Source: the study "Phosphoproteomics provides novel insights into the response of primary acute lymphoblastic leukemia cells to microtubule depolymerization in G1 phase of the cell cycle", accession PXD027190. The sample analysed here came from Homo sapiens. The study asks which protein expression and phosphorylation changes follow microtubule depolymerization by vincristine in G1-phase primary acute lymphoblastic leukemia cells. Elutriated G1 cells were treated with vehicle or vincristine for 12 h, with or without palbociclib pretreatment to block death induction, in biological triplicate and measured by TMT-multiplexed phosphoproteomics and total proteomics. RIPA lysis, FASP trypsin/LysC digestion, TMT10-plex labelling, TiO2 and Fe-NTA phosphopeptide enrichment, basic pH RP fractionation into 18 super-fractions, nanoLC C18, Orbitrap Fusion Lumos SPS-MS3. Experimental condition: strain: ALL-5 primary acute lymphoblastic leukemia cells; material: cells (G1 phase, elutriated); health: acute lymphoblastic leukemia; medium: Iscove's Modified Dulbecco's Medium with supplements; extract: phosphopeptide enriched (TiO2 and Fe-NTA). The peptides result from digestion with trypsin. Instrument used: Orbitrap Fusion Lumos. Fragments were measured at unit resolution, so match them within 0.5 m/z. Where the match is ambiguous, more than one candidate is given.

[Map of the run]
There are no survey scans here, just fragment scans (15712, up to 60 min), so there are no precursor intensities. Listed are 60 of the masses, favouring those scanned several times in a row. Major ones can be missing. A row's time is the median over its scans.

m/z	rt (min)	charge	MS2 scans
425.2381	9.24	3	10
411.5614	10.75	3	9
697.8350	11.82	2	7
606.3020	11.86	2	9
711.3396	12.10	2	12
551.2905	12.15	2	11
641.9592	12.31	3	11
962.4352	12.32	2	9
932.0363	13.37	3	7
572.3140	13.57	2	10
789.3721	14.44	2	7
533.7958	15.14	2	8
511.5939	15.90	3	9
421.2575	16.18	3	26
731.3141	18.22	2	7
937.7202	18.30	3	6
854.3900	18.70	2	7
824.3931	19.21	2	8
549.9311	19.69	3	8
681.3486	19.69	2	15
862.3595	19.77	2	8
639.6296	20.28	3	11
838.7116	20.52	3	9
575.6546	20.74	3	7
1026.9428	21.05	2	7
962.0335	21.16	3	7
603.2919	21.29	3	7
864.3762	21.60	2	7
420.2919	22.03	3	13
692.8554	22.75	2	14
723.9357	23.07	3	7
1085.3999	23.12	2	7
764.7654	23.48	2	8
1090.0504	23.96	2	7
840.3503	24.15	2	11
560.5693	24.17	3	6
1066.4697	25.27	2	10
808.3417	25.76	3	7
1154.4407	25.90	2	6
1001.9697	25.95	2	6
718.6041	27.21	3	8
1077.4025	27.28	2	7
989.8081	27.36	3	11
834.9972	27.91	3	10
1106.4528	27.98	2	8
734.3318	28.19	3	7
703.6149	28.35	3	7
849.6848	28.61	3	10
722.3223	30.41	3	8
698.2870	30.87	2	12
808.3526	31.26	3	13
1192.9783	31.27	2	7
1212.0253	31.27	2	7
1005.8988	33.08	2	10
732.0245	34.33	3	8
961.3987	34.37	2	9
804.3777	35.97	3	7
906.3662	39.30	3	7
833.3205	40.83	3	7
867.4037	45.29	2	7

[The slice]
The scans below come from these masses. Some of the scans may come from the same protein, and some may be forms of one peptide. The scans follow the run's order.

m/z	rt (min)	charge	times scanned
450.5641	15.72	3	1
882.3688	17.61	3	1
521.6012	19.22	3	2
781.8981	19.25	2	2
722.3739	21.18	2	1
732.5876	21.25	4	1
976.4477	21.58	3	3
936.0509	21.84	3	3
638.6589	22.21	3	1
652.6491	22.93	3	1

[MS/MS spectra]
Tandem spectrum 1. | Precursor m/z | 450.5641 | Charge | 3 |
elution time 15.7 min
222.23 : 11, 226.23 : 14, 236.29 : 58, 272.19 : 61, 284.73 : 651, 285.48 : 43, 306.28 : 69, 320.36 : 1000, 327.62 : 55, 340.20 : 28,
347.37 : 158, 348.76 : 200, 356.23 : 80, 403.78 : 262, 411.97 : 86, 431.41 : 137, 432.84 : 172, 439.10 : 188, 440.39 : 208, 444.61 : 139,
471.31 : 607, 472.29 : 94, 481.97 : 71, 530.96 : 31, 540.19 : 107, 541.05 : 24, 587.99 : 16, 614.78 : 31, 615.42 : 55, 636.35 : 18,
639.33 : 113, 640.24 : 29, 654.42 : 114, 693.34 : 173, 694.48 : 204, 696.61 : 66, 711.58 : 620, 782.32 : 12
Peaks accounted for:
272.19: y2 +PR
439.10: y3 +S(+79.97)
540.19: y4 +T
654.42: y5 +N
327.62: y5(2+)
711.58: y6 +G
356.23: y6(2+)
782.32: y7 +A
440.39: y8(2+) +P
471.31: b2 +(+229.16)-IQ
284.73: b3(2+) +P
639.33: b4 +A
320.36: b4(2+)
696.61: b5 +G
348.76: b5(2+)
347.37: y6-H2O(2+)
431.41: y8-H2O(2+)
530.96: b8-H2O(2+)
444.61: prec-H2O(3+)
472.29: b2 M+1
541.05: y4 M+1
640.24: b4 M+1
Matches:
  (+229.16)-IQPAGNTS(+79.97)PR	0.95
Protein: Casein kinase I isoform epsilon (CSNK1E, P49674)

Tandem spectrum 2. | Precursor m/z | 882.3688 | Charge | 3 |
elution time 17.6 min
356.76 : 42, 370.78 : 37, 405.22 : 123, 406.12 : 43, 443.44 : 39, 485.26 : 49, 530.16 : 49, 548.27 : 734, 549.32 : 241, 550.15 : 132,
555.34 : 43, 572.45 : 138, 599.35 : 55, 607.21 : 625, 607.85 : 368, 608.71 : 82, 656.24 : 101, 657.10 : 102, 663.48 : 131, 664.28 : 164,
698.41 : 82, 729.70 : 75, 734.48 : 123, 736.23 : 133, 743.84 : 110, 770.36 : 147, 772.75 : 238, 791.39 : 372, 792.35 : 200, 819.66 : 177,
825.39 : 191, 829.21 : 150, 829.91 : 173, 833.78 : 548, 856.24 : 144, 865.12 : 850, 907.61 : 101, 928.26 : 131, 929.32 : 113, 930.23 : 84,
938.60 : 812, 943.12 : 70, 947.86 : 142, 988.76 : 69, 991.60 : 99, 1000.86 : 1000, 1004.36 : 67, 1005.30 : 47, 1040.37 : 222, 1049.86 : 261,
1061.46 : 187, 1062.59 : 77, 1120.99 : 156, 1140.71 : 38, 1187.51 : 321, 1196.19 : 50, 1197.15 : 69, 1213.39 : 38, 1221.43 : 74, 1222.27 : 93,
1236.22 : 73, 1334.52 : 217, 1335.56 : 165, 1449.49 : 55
Peaks accounted for:
548.27: y6
663.48: y7 +D
734.48: y8 +A
791.39: y9 +G
1004.36: y12 +GGV
1061.46: y13 +G
1221.43: y14 +C(+57.02)
1334.52: y15 +L
1449.49: y16 +D
443.44: b2 +(+229.16)-GR
572.45: b3 +E
370.78: b5(2+) +PA
656.24: b9(2+)
928.26: b15(2+)
1049.86: b18(2+) +GAD
1236.22: b23(2+)
530.16: y6-H2O
555.34: b3-NH3
405.22: b6-H3PO4(2+)
485.26: b7-H3PO4(2+)
1213.39: b9-H3PO4
607.21: b9-H3PO4(2+)
664.28: b10-H3PO4(2+)
743.84: b11-H3PO4(2+)
772.75: b12-H3PO4(2+)
943.12: b17-H3PO4(2+)
1000.86: b18-H3PO4(2+)
1040.37: b18-H2O(2+)
907.61: b16-H3PO4(2+) or b6
549.32: y6 M+1
792.35: y9 M+1
1005.30: y12 M+1
1062.59: y13 M+1
1335.56: y15 M+1
Matches:
  (+229.16)-GREPAS(+79.97)C(+57.02)EDLC(+57.02)GGGVGADGGGSDR	0.99
Protein: Myosin light chain kinase, smooth muscle (MYLK, Q15746)

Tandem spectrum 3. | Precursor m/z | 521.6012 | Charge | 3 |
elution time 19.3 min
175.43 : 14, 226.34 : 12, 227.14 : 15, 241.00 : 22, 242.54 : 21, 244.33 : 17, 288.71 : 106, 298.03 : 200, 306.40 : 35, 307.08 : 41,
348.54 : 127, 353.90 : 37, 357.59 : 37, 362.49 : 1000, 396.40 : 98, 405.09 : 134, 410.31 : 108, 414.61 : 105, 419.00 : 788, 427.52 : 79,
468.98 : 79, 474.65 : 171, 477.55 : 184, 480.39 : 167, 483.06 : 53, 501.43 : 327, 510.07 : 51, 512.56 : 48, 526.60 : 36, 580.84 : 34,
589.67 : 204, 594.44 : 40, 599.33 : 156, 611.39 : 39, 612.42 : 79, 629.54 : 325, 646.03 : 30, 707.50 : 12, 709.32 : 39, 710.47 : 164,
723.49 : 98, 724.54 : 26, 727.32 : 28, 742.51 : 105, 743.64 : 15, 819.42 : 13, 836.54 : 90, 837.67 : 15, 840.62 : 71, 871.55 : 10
Peaks accounted for:
599.33: y5
727.32: y6 +Q
480.39: b2 +(+229.16)-LH
594.44: b3 +N
298.03: b3(2+)
723.49: b4 +E
362.49: b4(2+)
836.54: b5 +L
419.00: b5(2+)
483.06: b6(2+) +Q
526.60: b7(2+) +S
709.32: y6-H2O
742.51: y7-H3PO4
871.55: y8-H3PO4
589.67: b9-H3PO4(2+)
629.54: b9-H2O(2+)
646.03: b10-H3PO4(2+)
724.54: b4 M+1
743.64: y7-H3PO4 M+1
837.67: b5 M+1
Matches:
  (+229.16)-LHNELQSGS(+79.97)LR	0.95
Protein: RRP12-like protein (RRP12, Q5JTH9)

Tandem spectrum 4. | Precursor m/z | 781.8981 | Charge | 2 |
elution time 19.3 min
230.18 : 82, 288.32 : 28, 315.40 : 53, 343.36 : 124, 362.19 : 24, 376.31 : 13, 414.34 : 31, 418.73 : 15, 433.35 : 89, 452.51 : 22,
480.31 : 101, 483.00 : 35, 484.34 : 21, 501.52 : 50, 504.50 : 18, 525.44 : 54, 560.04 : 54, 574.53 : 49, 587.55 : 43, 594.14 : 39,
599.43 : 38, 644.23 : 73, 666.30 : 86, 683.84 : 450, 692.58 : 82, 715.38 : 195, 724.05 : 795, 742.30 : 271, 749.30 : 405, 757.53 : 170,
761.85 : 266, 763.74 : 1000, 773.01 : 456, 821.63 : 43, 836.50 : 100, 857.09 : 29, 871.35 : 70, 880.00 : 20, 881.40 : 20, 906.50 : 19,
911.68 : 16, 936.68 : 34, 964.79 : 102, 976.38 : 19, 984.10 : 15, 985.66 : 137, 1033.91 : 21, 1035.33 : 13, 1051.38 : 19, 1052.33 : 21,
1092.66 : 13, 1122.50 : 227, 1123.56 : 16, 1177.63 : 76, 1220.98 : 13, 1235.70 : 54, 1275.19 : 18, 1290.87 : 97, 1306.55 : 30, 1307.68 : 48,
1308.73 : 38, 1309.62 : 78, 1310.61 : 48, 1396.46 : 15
The same neutral mass as scan 3, in a different charge state and at about the same time. The peaks in common include that scan's b2, b5 and y5.
Peaks accounted for:
288.32: y2 +LR
599.43: y5 +SGS(+79.97)
343.36: b1 +(+229.16)-L
480.31: b2 +H
836.50: b5 +NEL
964.79: b6 +Q
414.34: y4-H3PO4
501.52: y5-H3PO4
742.30: y7-H3PO4
871.35: y8-H3PO4
985.66: y9-H3PO4
1122.50: y10-H3PO4
1177.63: b9-H3PO4
1290.87: b10-H3PO4
452.51: a2
936.68: a6
773.01: prec-H2O(2+)
1123.56: y10-H3PO4 M+1
Matches:
  (+229.16)-LHNELQSGS(+79.97)LR	0.85
  (+229.16)-LHNELQS(+79.97)GSLR	0.10
Same sequence; the site is what is uncertain.
Protein: RRP12-like protein (RRP12, Q5JTH9)

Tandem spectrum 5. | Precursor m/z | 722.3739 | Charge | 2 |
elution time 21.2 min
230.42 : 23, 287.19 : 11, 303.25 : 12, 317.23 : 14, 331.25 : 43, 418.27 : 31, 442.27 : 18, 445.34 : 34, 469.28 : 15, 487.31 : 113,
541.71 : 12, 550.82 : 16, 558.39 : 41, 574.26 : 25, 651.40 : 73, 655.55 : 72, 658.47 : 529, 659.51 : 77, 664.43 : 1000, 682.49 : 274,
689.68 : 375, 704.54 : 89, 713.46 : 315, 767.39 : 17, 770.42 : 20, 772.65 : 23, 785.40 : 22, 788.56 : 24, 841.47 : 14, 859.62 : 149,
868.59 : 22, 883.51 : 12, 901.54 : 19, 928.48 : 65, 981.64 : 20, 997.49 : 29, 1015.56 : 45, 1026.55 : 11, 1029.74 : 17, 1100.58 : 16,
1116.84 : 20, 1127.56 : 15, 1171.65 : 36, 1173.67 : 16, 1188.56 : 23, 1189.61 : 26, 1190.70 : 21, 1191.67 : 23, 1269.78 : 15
Peaks accounted for:
317.23: y3 +AAR
445.34: y4 +Q
558.39: y5 +L
772.65: y7 +IT
859.62: y8 +S
331.25: b1 +(+229.16)-T
418.27: b2 +S
785.40: b5 +S(+79.97)SI
928.48: y9-H3PO4
1015.56: y10-H3PO4
487.31: b3-H3PO4
574.26: b4-H3PO4
767.39: b5-H2O
788.56: b6-H3PO4
868.59: b6-H2O
901.54: b7-H3PO4
1029.74: b8-H3PO4
1171.65: b10-H3PO4
303.25: a1
713.46: prec-H2O(2+)
Matches:
  (+229.16)-TSS(+79.97)SITLQAAR	0.95
Protein: Myosin light chain kinase, smooth muscle (MYLK, Q15746)

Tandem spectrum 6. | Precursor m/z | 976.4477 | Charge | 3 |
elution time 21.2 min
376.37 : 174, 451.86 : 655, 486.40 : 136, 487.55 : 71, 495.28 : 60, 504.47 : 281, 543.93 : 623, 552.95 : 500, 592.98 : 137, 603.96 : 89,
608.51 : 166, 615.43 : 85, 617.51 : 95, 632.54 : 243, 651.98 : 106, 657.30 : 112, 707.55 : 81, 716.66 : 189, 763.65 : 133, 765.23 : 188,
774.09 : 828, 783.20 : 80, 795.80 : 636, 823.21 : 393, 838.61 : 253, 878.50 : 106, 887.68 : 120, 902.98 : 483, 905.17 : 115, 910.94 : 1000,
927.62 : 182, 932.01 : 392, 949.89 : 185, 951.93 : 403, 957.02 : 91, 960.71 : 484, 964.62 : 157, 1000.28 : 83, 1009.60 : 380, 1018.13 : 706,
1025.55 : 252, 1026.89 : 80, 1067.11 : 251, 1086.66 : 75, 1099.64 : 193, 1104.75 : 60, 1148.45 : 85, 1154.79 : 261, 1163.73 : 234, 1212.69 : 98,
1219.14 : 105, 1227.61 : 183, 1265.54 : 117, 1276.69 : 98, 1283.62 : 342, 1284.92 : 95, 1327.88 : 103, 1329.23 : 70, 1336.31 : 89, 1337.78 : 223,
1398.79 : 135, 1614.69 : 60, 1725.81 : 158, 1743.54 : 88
Peaks accounted for:
376.37: y1 +K(+229.16)
504.47: y2 +Q
632.54: y3 +Q
795.80: y4 +Y
910.94: y5 +D
1025.55: y6 +D
1154.79: y7 +E
1283.62: y8 +E
1398.79: y9 +D
1614.69: y11 +SE
451.86: b4(2+)
592.98: b6(2+) +S(+79.97)D
823.21: b10(2+)
887.68: b11(2+) +E
951.93: b12(2+) +E
1009.60: b13(2+) +D
1067.11: b14(2+) +D
1148.45: b15(2+) +Y
1212.69: b16(2+) +Q
1276.69: b17(2+) +Q
964.62: y14-H3PO4(2+)
1086.66: b6-H3PO4
543.93: b6-H3PO4(2+)
608.51: b7-H3PO4(2+)
651.98: b8-H3PO4(2+)
716.66: b9-H3PO4(2+)
774.09: b10-H3PO4(2+)
838.61: b11-H3PO4(2+)
878.50: b11-H2O(2+)
960.71: b13-H3PO4(2+)
1018.13: b14-H3PO4(2+)
1099.64: b15-H3PO4(2+)
1163.73: b16-H3PO4(2+)
1227.61: b17-H3PO4(2+)
486.40: y2-H2O or b5-H3PO4(2+)
902.98: b12-H3PO4(2+) or b4
Matches:
  (+229.16)-K(+229.16)SLDS(+79.97)DESEDEEDDYQQK(+229.16)	0.75
  (+229.16)-K(+229.16)S(+79.97)LDSDESEDEEDDYQQK(+229.16)	0.15
  (+229.16)-K(+229.16)SLDSDES(+79.97)EDEEDDYQQK(+229.16)	0.10
Same sequence; the site is what is uncertain.
Protein: 28 kDa heat- and acid-stable phosphoprotein (PDAP1, Q13442)

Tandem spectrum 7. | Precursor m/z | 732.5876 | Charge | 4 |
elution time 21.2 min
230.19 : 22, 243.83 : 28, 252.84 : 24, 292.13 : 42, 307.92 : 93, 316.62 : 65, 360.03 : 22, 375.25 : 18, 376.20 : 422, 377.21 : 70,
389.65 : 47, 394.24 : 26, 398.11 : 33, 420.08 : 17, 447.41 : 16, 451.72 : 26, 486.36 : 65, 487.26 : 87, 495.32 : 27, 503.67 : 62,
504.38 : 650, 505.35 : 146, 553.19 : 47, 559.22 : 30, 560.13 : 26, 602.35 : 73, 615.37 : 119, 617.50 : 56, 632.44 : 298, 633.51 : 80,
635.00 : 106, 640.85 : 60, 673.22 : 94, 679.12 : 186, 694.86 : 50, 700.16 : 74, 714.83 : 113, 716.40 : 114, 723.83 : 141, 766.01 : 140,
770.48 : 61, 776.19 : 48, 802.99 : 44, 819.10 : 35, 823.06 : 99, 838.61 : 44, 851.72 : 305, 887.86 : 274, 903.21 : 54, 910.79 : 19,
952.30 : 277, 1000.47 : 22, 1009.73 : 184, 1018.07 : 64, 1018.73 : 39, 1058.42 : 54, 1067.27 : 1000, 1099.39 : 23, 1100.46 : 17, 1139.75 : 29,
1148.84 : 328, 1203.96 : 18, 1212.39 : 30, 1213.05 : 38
Peaks accounted for:
376.20: y1 +K(+229.16)
504.38: y2 +Q
252.84: y2(2+)
632.44: y3 +Q
495.32: b5(2+)
617.50: b7(2+) +DE
823.06: b10(2+) +S(+79.97)ED
887.86: b11(2+) +E
952.30: b12(2+) +E
1009.73: b13(2+) +D
1067.27: b14(2+) +D
1148.84: b15(2+) +Y
487.26: y2-NH3
615.37: y3-NH3
770.48: b3-NH3
716.40: b9-H3PO4(2+)
838.61: b11-H3PO4(2+)
903.21: b12-H3PO4(2+)
1018.07: b14-H3PO4(2+)
1099.39: b15-H3PO4(2+)
377.21: y1 M+1
505.35: y2 M+1
633.51: y3 M+1
Matches:
  (+229.16)-K(+229.16)SLDSDES(+79.97)EDEEDDYQQK(+229.16)	0.95
Protein: 28 kDa heat- and acid-stable phosphoprotein (PDAP1, Q13442)

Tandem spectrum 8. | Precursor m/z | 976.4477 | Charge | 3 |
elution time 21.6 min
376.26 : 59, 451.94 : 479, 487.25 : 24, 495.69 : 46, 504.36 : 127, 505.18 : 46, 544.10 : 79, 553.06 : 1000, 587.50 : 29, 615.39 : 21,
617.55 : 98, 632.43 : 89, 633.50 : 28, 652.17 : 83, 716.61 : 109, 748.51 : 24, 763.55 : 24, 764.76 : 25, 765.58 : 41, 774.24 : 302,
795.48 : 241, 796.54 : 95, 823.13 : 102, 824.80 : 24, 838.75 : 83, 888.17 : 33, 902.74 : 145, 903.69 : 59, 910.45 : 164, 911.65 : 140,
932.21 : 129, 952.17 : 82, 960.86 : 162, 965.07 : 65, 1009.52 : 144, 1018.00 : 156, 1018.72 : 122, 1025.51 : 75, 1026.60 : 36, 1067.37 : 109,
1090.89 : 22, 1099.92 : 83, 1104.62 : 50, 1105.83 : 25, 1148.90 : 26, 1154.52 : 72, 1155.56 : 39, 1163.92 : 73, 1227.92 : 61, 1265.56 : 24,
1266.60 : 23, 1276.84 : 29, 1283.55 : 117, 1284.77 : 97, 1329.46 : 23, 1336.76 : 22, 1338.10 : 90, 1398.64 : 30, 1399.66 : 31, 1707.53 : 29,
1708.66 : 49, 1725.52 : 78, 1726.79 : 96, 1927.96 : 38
The same neutral mass as scan 7, in a different charge state and at about the same time. Recurring here: scan 7's b7(2+), b10(2+), b12(2+), b13(2+), b14(2+), y1, y2 and y3.
Peaks accounted for:
376.26: y1 +K(+229.16)
504.36: y2 +Q
632.43: y3 +Q
795.48: y4 +Y
910.45: y5 +D
1025.51: y6 +D
1154.52: y7 +E
1283.55: y8 +E
1398.64: y9 +D
587.50: b1 +(+229.16)-K(+229.16)
451.94: b4(2+) +SLD
1104.62: b6 +SD
553.06: b6(2+)
617.55: b7(2+) +E
765.58: b9(2+) +S(+79.97)E
823.13: b10(2+) +D
952.17: b12(2+) +EE
1009.52: b13(2+) +D
1067.37: b14(2+) +D
1276.84: b17(2+) +YQQ
487.25: y2-NH3
615.39: y3-NH3
1265.56: y8-H2O
652.17: b8-H3PO4(2+)
716.61: b9-H3PO4(2+)
774.24: b10-H3PO4(2+)
1018.00: b14-H3PO4(2+)
1099.92: b15-H3PO4(2+)
838.75: b11-H3PO4(2+) or y11-H2O(2+)
902.74: b4 or b12-H3PO4(2+)
960.86: y13-H2O(2+) or b13-H3PO4(2+)
505.18: y2 M+1
633.50: y3 M+1
796.54: y4 M+1
1026.60: y6 M+1
1155.56: y7 M+1
1399.66: y9 M+1
Matches:
  (+229.16)-K(+229.16)SLDSDES(+79.97)EDEEDDYQQK(+229.16)	0.98
Protein: 28 kDa heat- and acid-stable phosphoprotein (PDAP1, Q13442)

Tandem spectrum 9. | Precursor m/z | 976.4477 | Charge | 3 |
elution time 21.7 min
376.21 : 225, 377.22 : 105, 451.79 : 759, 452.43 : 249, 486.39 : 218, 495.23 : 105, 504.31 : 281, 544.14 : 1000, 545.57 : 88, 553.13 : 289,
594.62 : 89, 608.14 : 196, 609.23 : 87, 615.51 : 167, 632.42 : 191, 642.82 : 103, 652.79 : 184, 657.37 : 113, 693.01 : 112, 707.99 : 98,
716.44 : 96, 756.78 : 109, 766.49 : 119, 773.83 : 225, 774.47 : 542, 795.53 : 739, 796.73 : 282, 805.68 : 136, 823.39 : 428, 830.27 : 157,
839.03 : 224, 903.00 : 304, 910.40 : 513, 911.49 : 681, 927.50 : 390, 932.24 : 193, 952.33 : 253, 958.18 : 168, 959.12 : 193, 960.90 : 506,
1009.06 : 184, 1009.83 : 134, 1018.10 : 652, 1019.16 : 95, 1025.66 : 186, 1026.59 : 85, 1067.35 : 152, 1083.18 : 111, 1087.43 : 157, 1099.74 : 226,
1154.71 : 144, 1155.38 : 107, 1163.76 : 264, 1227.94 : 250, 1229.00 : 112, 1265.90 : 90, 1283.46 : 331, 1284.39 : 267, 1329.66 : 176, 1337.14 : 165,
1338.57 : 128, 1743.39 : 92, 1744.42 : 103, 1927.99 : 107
Same precursor as scan 8 and at about the same time. A modification may sit on another residue here, which would move the fragments between the two sites. Recurring here: scan 8's y1, y2, y3, y4, y5, y6, y7 and y8.
Peaks accounted for:
376.21: y1 +K(+229.16)
504.31: y2 +Q
632.42: y3 +Q
795.53: y4 +Y
910.40: y5 +D
1025.66: y6 +D
1154.71: y7 +E
1283.46: y8 +E
451.79: b4(2+)
952.33: b12(2+)
1067.35: b14(2+) +DD
544.14: b6-H3PO4(2+)
716.44: b9-H3PO4(2+)
773.83: b10-H3PO4(2+)
903.00: b12-H3PO4(2+)
960.90: b13-H3PO4(2+)
1018.10: b14-H3PO4(2+)
1099.74: b15-H3PO4(2+)
1163.76: b16-H3PO4(2+)
1227.94: b17-H3PO4(2+)
486.39: b5-H3PO4(2+) or y2-H2O
657.37: b7(2+) or b2-NH3
1026.59: y6 M+1
1284.39: y8 M+1
Matches:
  (+229.16)-K(+229.16)SLDS(+79.97)DESEDEEDDYQQK(+229.16)	0.70
  (+229.16)-K(+229.16)SLDSDES(+79.97)EDEEDDYQQK(+229.16)	0.20
  (+229.16)-K(+229.16)S(+79.97)LDSDESEDEEDDYQQK(+229.16)	0.10
Same sequence; the site is what is uncertain.
Protein: 28 kDa heat- and acid-stable phosphoprotein (PDAP1, Q13442)

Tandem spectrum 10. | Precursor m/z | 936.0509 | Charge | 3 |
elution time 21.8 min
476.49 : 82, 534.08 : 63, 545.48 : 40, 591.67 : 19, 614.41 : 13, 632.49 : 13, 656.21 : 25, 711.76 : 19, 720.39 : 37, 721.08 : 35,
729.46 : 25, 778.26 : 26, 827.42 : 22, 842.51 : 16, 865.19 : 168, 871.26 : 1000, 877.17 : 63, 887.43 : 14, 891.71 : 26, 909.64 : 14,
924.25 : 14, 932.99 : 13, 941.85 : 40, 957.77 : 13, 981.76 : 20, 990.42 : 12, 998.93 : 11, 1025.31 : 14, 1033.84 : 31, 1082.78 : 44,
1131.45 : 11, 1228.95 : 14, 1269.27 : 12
Peaks accounted for:
476.49: y5(2+)
534.08: y6(2+) +D
720.39: y9(2+) +EED
778.26: y10(2+) +D
545.48: b3 +(+229.16)-SLD
827.42: b5 +S(+79.97)D
871.26: b12(2+)
877.17: y12-H3PO4(2+)
941.85: y13-H3PO4(2+)
1082.78: y15-H3PO4(2+)
729.46: b5-H3PO4
Matches:
  (+229.16)-SLDS(+79.97)DES(+79.97)EDEEDDYQQK(+229.16)R	0.95
Protein: 28 kDa heat- and acid-stable phosphoprotein (PDAP1, Q13442)

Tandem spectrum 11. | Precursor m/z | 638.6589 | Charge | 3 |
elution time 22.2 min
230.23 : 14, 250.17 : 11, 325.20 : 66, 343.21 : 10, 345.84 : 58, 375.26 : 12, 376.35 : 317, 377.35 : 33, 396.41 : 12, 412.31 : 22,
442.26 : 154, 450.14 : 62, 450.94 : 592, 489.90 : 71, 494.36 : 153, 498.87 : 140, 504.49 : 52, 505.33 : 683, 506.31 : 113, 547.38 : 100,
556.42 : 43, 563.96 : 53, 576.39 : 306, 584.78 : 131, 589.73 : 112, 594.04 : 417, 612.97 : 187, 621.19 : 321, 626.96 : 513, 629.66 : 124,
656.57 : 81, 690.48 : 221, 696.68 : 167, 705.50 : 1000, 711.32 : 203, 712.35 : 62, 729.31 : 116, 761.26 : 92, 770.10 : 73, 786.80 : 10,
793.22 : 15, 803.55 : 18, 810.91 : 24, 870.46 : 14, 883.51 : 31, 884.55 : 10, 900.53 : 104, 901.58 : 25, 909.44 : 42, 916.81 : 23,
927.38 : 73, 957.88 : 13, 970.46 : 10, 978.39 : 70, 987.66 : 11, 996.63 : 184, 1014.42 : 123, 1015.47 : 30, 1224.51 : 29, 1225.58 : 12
Peaks accounted for:
376.35: y1 +K(+229.16)
505.33: y2 +E
576.39: y3 +A
690.48: y4 +N
345.84: y4(2+)
900.53: y6 +PL
450.94: y6(2+)
987.66: y7 +S
494.36: y7(2+)
729.31: b5
927.38: b7 +PT
1014.42: b8 +S
556.42: b9(2+) +P
1224.51: b10 +L
612.97: b10(2+)
705.50: b12(2+) +NA
770.10: b13(2+) +E
883.51: y6-NH3
711.32: b5-H2O
909.44: b7-H2O
498.87: b8-H2O(2+)
547.38: b9-H2O(2+)
563.96: b10-H3PO4(2+)
621.19: b11-H3PO4(2+)
656.57: b12-H3PO4(2+) or y11-H2O(2+)
377.35: y1 M+1
506.31: y2 M+1
712.35: b5-H2O M+1
884.55: y6-NH3 M+1
901.58: y6 M+1
1015.47: b8 M+1
1225.58: b10 M+1
Matches:
  (+229.16)-SS(+79.97)TGSPTSPLNAEK(+229.16)	0.55
  (+229.16)-SST(+79.97)GSPTSPLNAEK(+229.16)	0.20
  (+229.16)-S(+79.97)STGSPTSPLNAEK(+229.16)	0.15
Same sequence; the site is what is uncertain.
Protein: Myosin light chain kinase, smooth muscle (MYLK, Q15746)

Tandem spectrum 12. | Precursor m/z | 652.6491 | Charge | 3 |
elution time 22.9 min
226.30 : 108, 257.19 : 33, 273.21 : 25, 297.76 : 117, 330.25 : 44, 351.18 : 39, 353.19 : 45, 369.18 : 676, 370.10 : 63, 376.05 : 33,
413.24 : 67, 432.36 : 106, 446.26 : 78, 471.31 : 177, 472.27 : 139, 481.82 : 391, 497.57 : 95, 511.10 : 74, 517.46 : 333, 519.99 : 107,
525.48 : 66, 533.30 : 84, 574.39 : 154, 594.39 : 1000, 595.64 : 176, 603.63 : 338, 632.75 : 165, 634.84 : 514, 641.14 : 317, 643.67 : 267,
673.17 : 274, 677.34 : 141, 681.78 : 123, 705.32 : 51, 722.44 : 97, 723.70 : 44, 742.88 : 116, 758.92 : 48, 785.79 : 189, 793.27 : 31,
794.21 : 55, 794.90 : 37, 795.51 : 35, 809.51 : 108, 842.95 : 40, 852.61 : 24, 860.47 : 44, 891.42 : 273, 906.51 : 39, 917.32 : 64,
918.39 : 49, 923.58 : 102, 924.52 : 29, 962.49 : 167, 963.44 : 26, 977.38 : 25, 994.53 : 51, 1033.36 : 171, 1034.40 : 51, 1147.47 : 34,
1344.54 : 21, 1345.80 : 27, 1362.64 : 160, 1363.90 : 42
Peaks accounted for:
369.18: y3 +PPR
594.39: y5 +PQ
297.76: y5(2+)
722.44: y6 +Q
809.51: y7 +S
923.58: y8 +N
994.53: y9 +A
533.30: y10(2+) +A
511.10: b3 +(+229.16)-GGS(+79.97)
705.32: b5 +PP
891.42: b6 +W
962.49: b7 +A
481.82: b7(2+)
1033.36: b8 +A
517.46: b8(2+)
1147.47: b9 +N
574.39: b9(2+)
1362.64: b11 +SQ
351.18: y3-H2O
906.51: y8-NH3
413.24: b3-H3PO4
525.48: b9-H3PO4(2+)
1344.54: b11-H2O
632.75: b11-H3PO4(2+)
677.34: a5
681.78: b11(2+) or b12-H3PO4(2+)
370.10: y3 M+1
924.52: y8 M+1
963.44: b7 M+1
1034.40: b8 M+1
Matches:
  (+229.16)-GGS(+79.97)PPWAANSQPQPPR	0.99
Protein: Myosin light chain kinase, smooth muscle (MYLK, Q15746)

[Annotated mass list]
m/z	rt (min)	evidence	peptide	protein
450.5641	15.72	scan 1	(+229.16)-IQPAGNTS(+79.97)PR	CSNK1E
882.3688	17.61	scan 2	(+229.16)-GREPAS(+79.97)C(+57.02)EDLC(+57.02)GGGVGADGGGSDR	MYLK
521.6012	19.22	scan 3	(+229.16)-LHNELQSGS(+79.97)LR	RRP12
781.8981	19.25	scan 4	(+229.16)-LHNELQSGS(+79.97)LR (site uncertain)	RRP12
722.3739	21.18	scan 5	(+229.16)-TSS(+79.97)SITLQAAR	MYLK
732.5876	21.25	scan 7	(+229.16)-K(+229.16)SLDSDES(+79.97)EDEEDDYQQK(+229.16)	PDAP1
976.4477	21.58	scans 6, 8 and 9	(+229.16)-K(+229.16)SLDSDES(+79.97)EDEEDDYQQK(+229.16)	PDAP1
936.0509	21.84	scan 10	(+229.16)-SLDS(+79.97)DES(+79.97)EDEEDDYQQK(+229.16)R	PDAP1
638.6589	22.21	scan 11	(+229.16)-SS(+79.97)TGSPTSPLNAEK(+229.16) (site uncertain)	MYLK
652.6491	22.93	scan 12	(+229.16)-GGS(+79.97)PPWAANSQPQPPR	MYLK

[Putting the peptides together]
- Scans 2, 5, 11 and 12: 4 peptides of Myosin light chain kinase, smooth muscle (MYLK, Q15746). These scans cover residues 303-318, 341-351, 822-845 and 1772-1785 of its 1914 residues.
- Scans 6, 7, 8, 9 and 10: 2 peptides of 28 kDa heat- and acid-stable phosphoprotein (PDAP1, Q13442). These scans cover residues 56-74 of its 181 residues.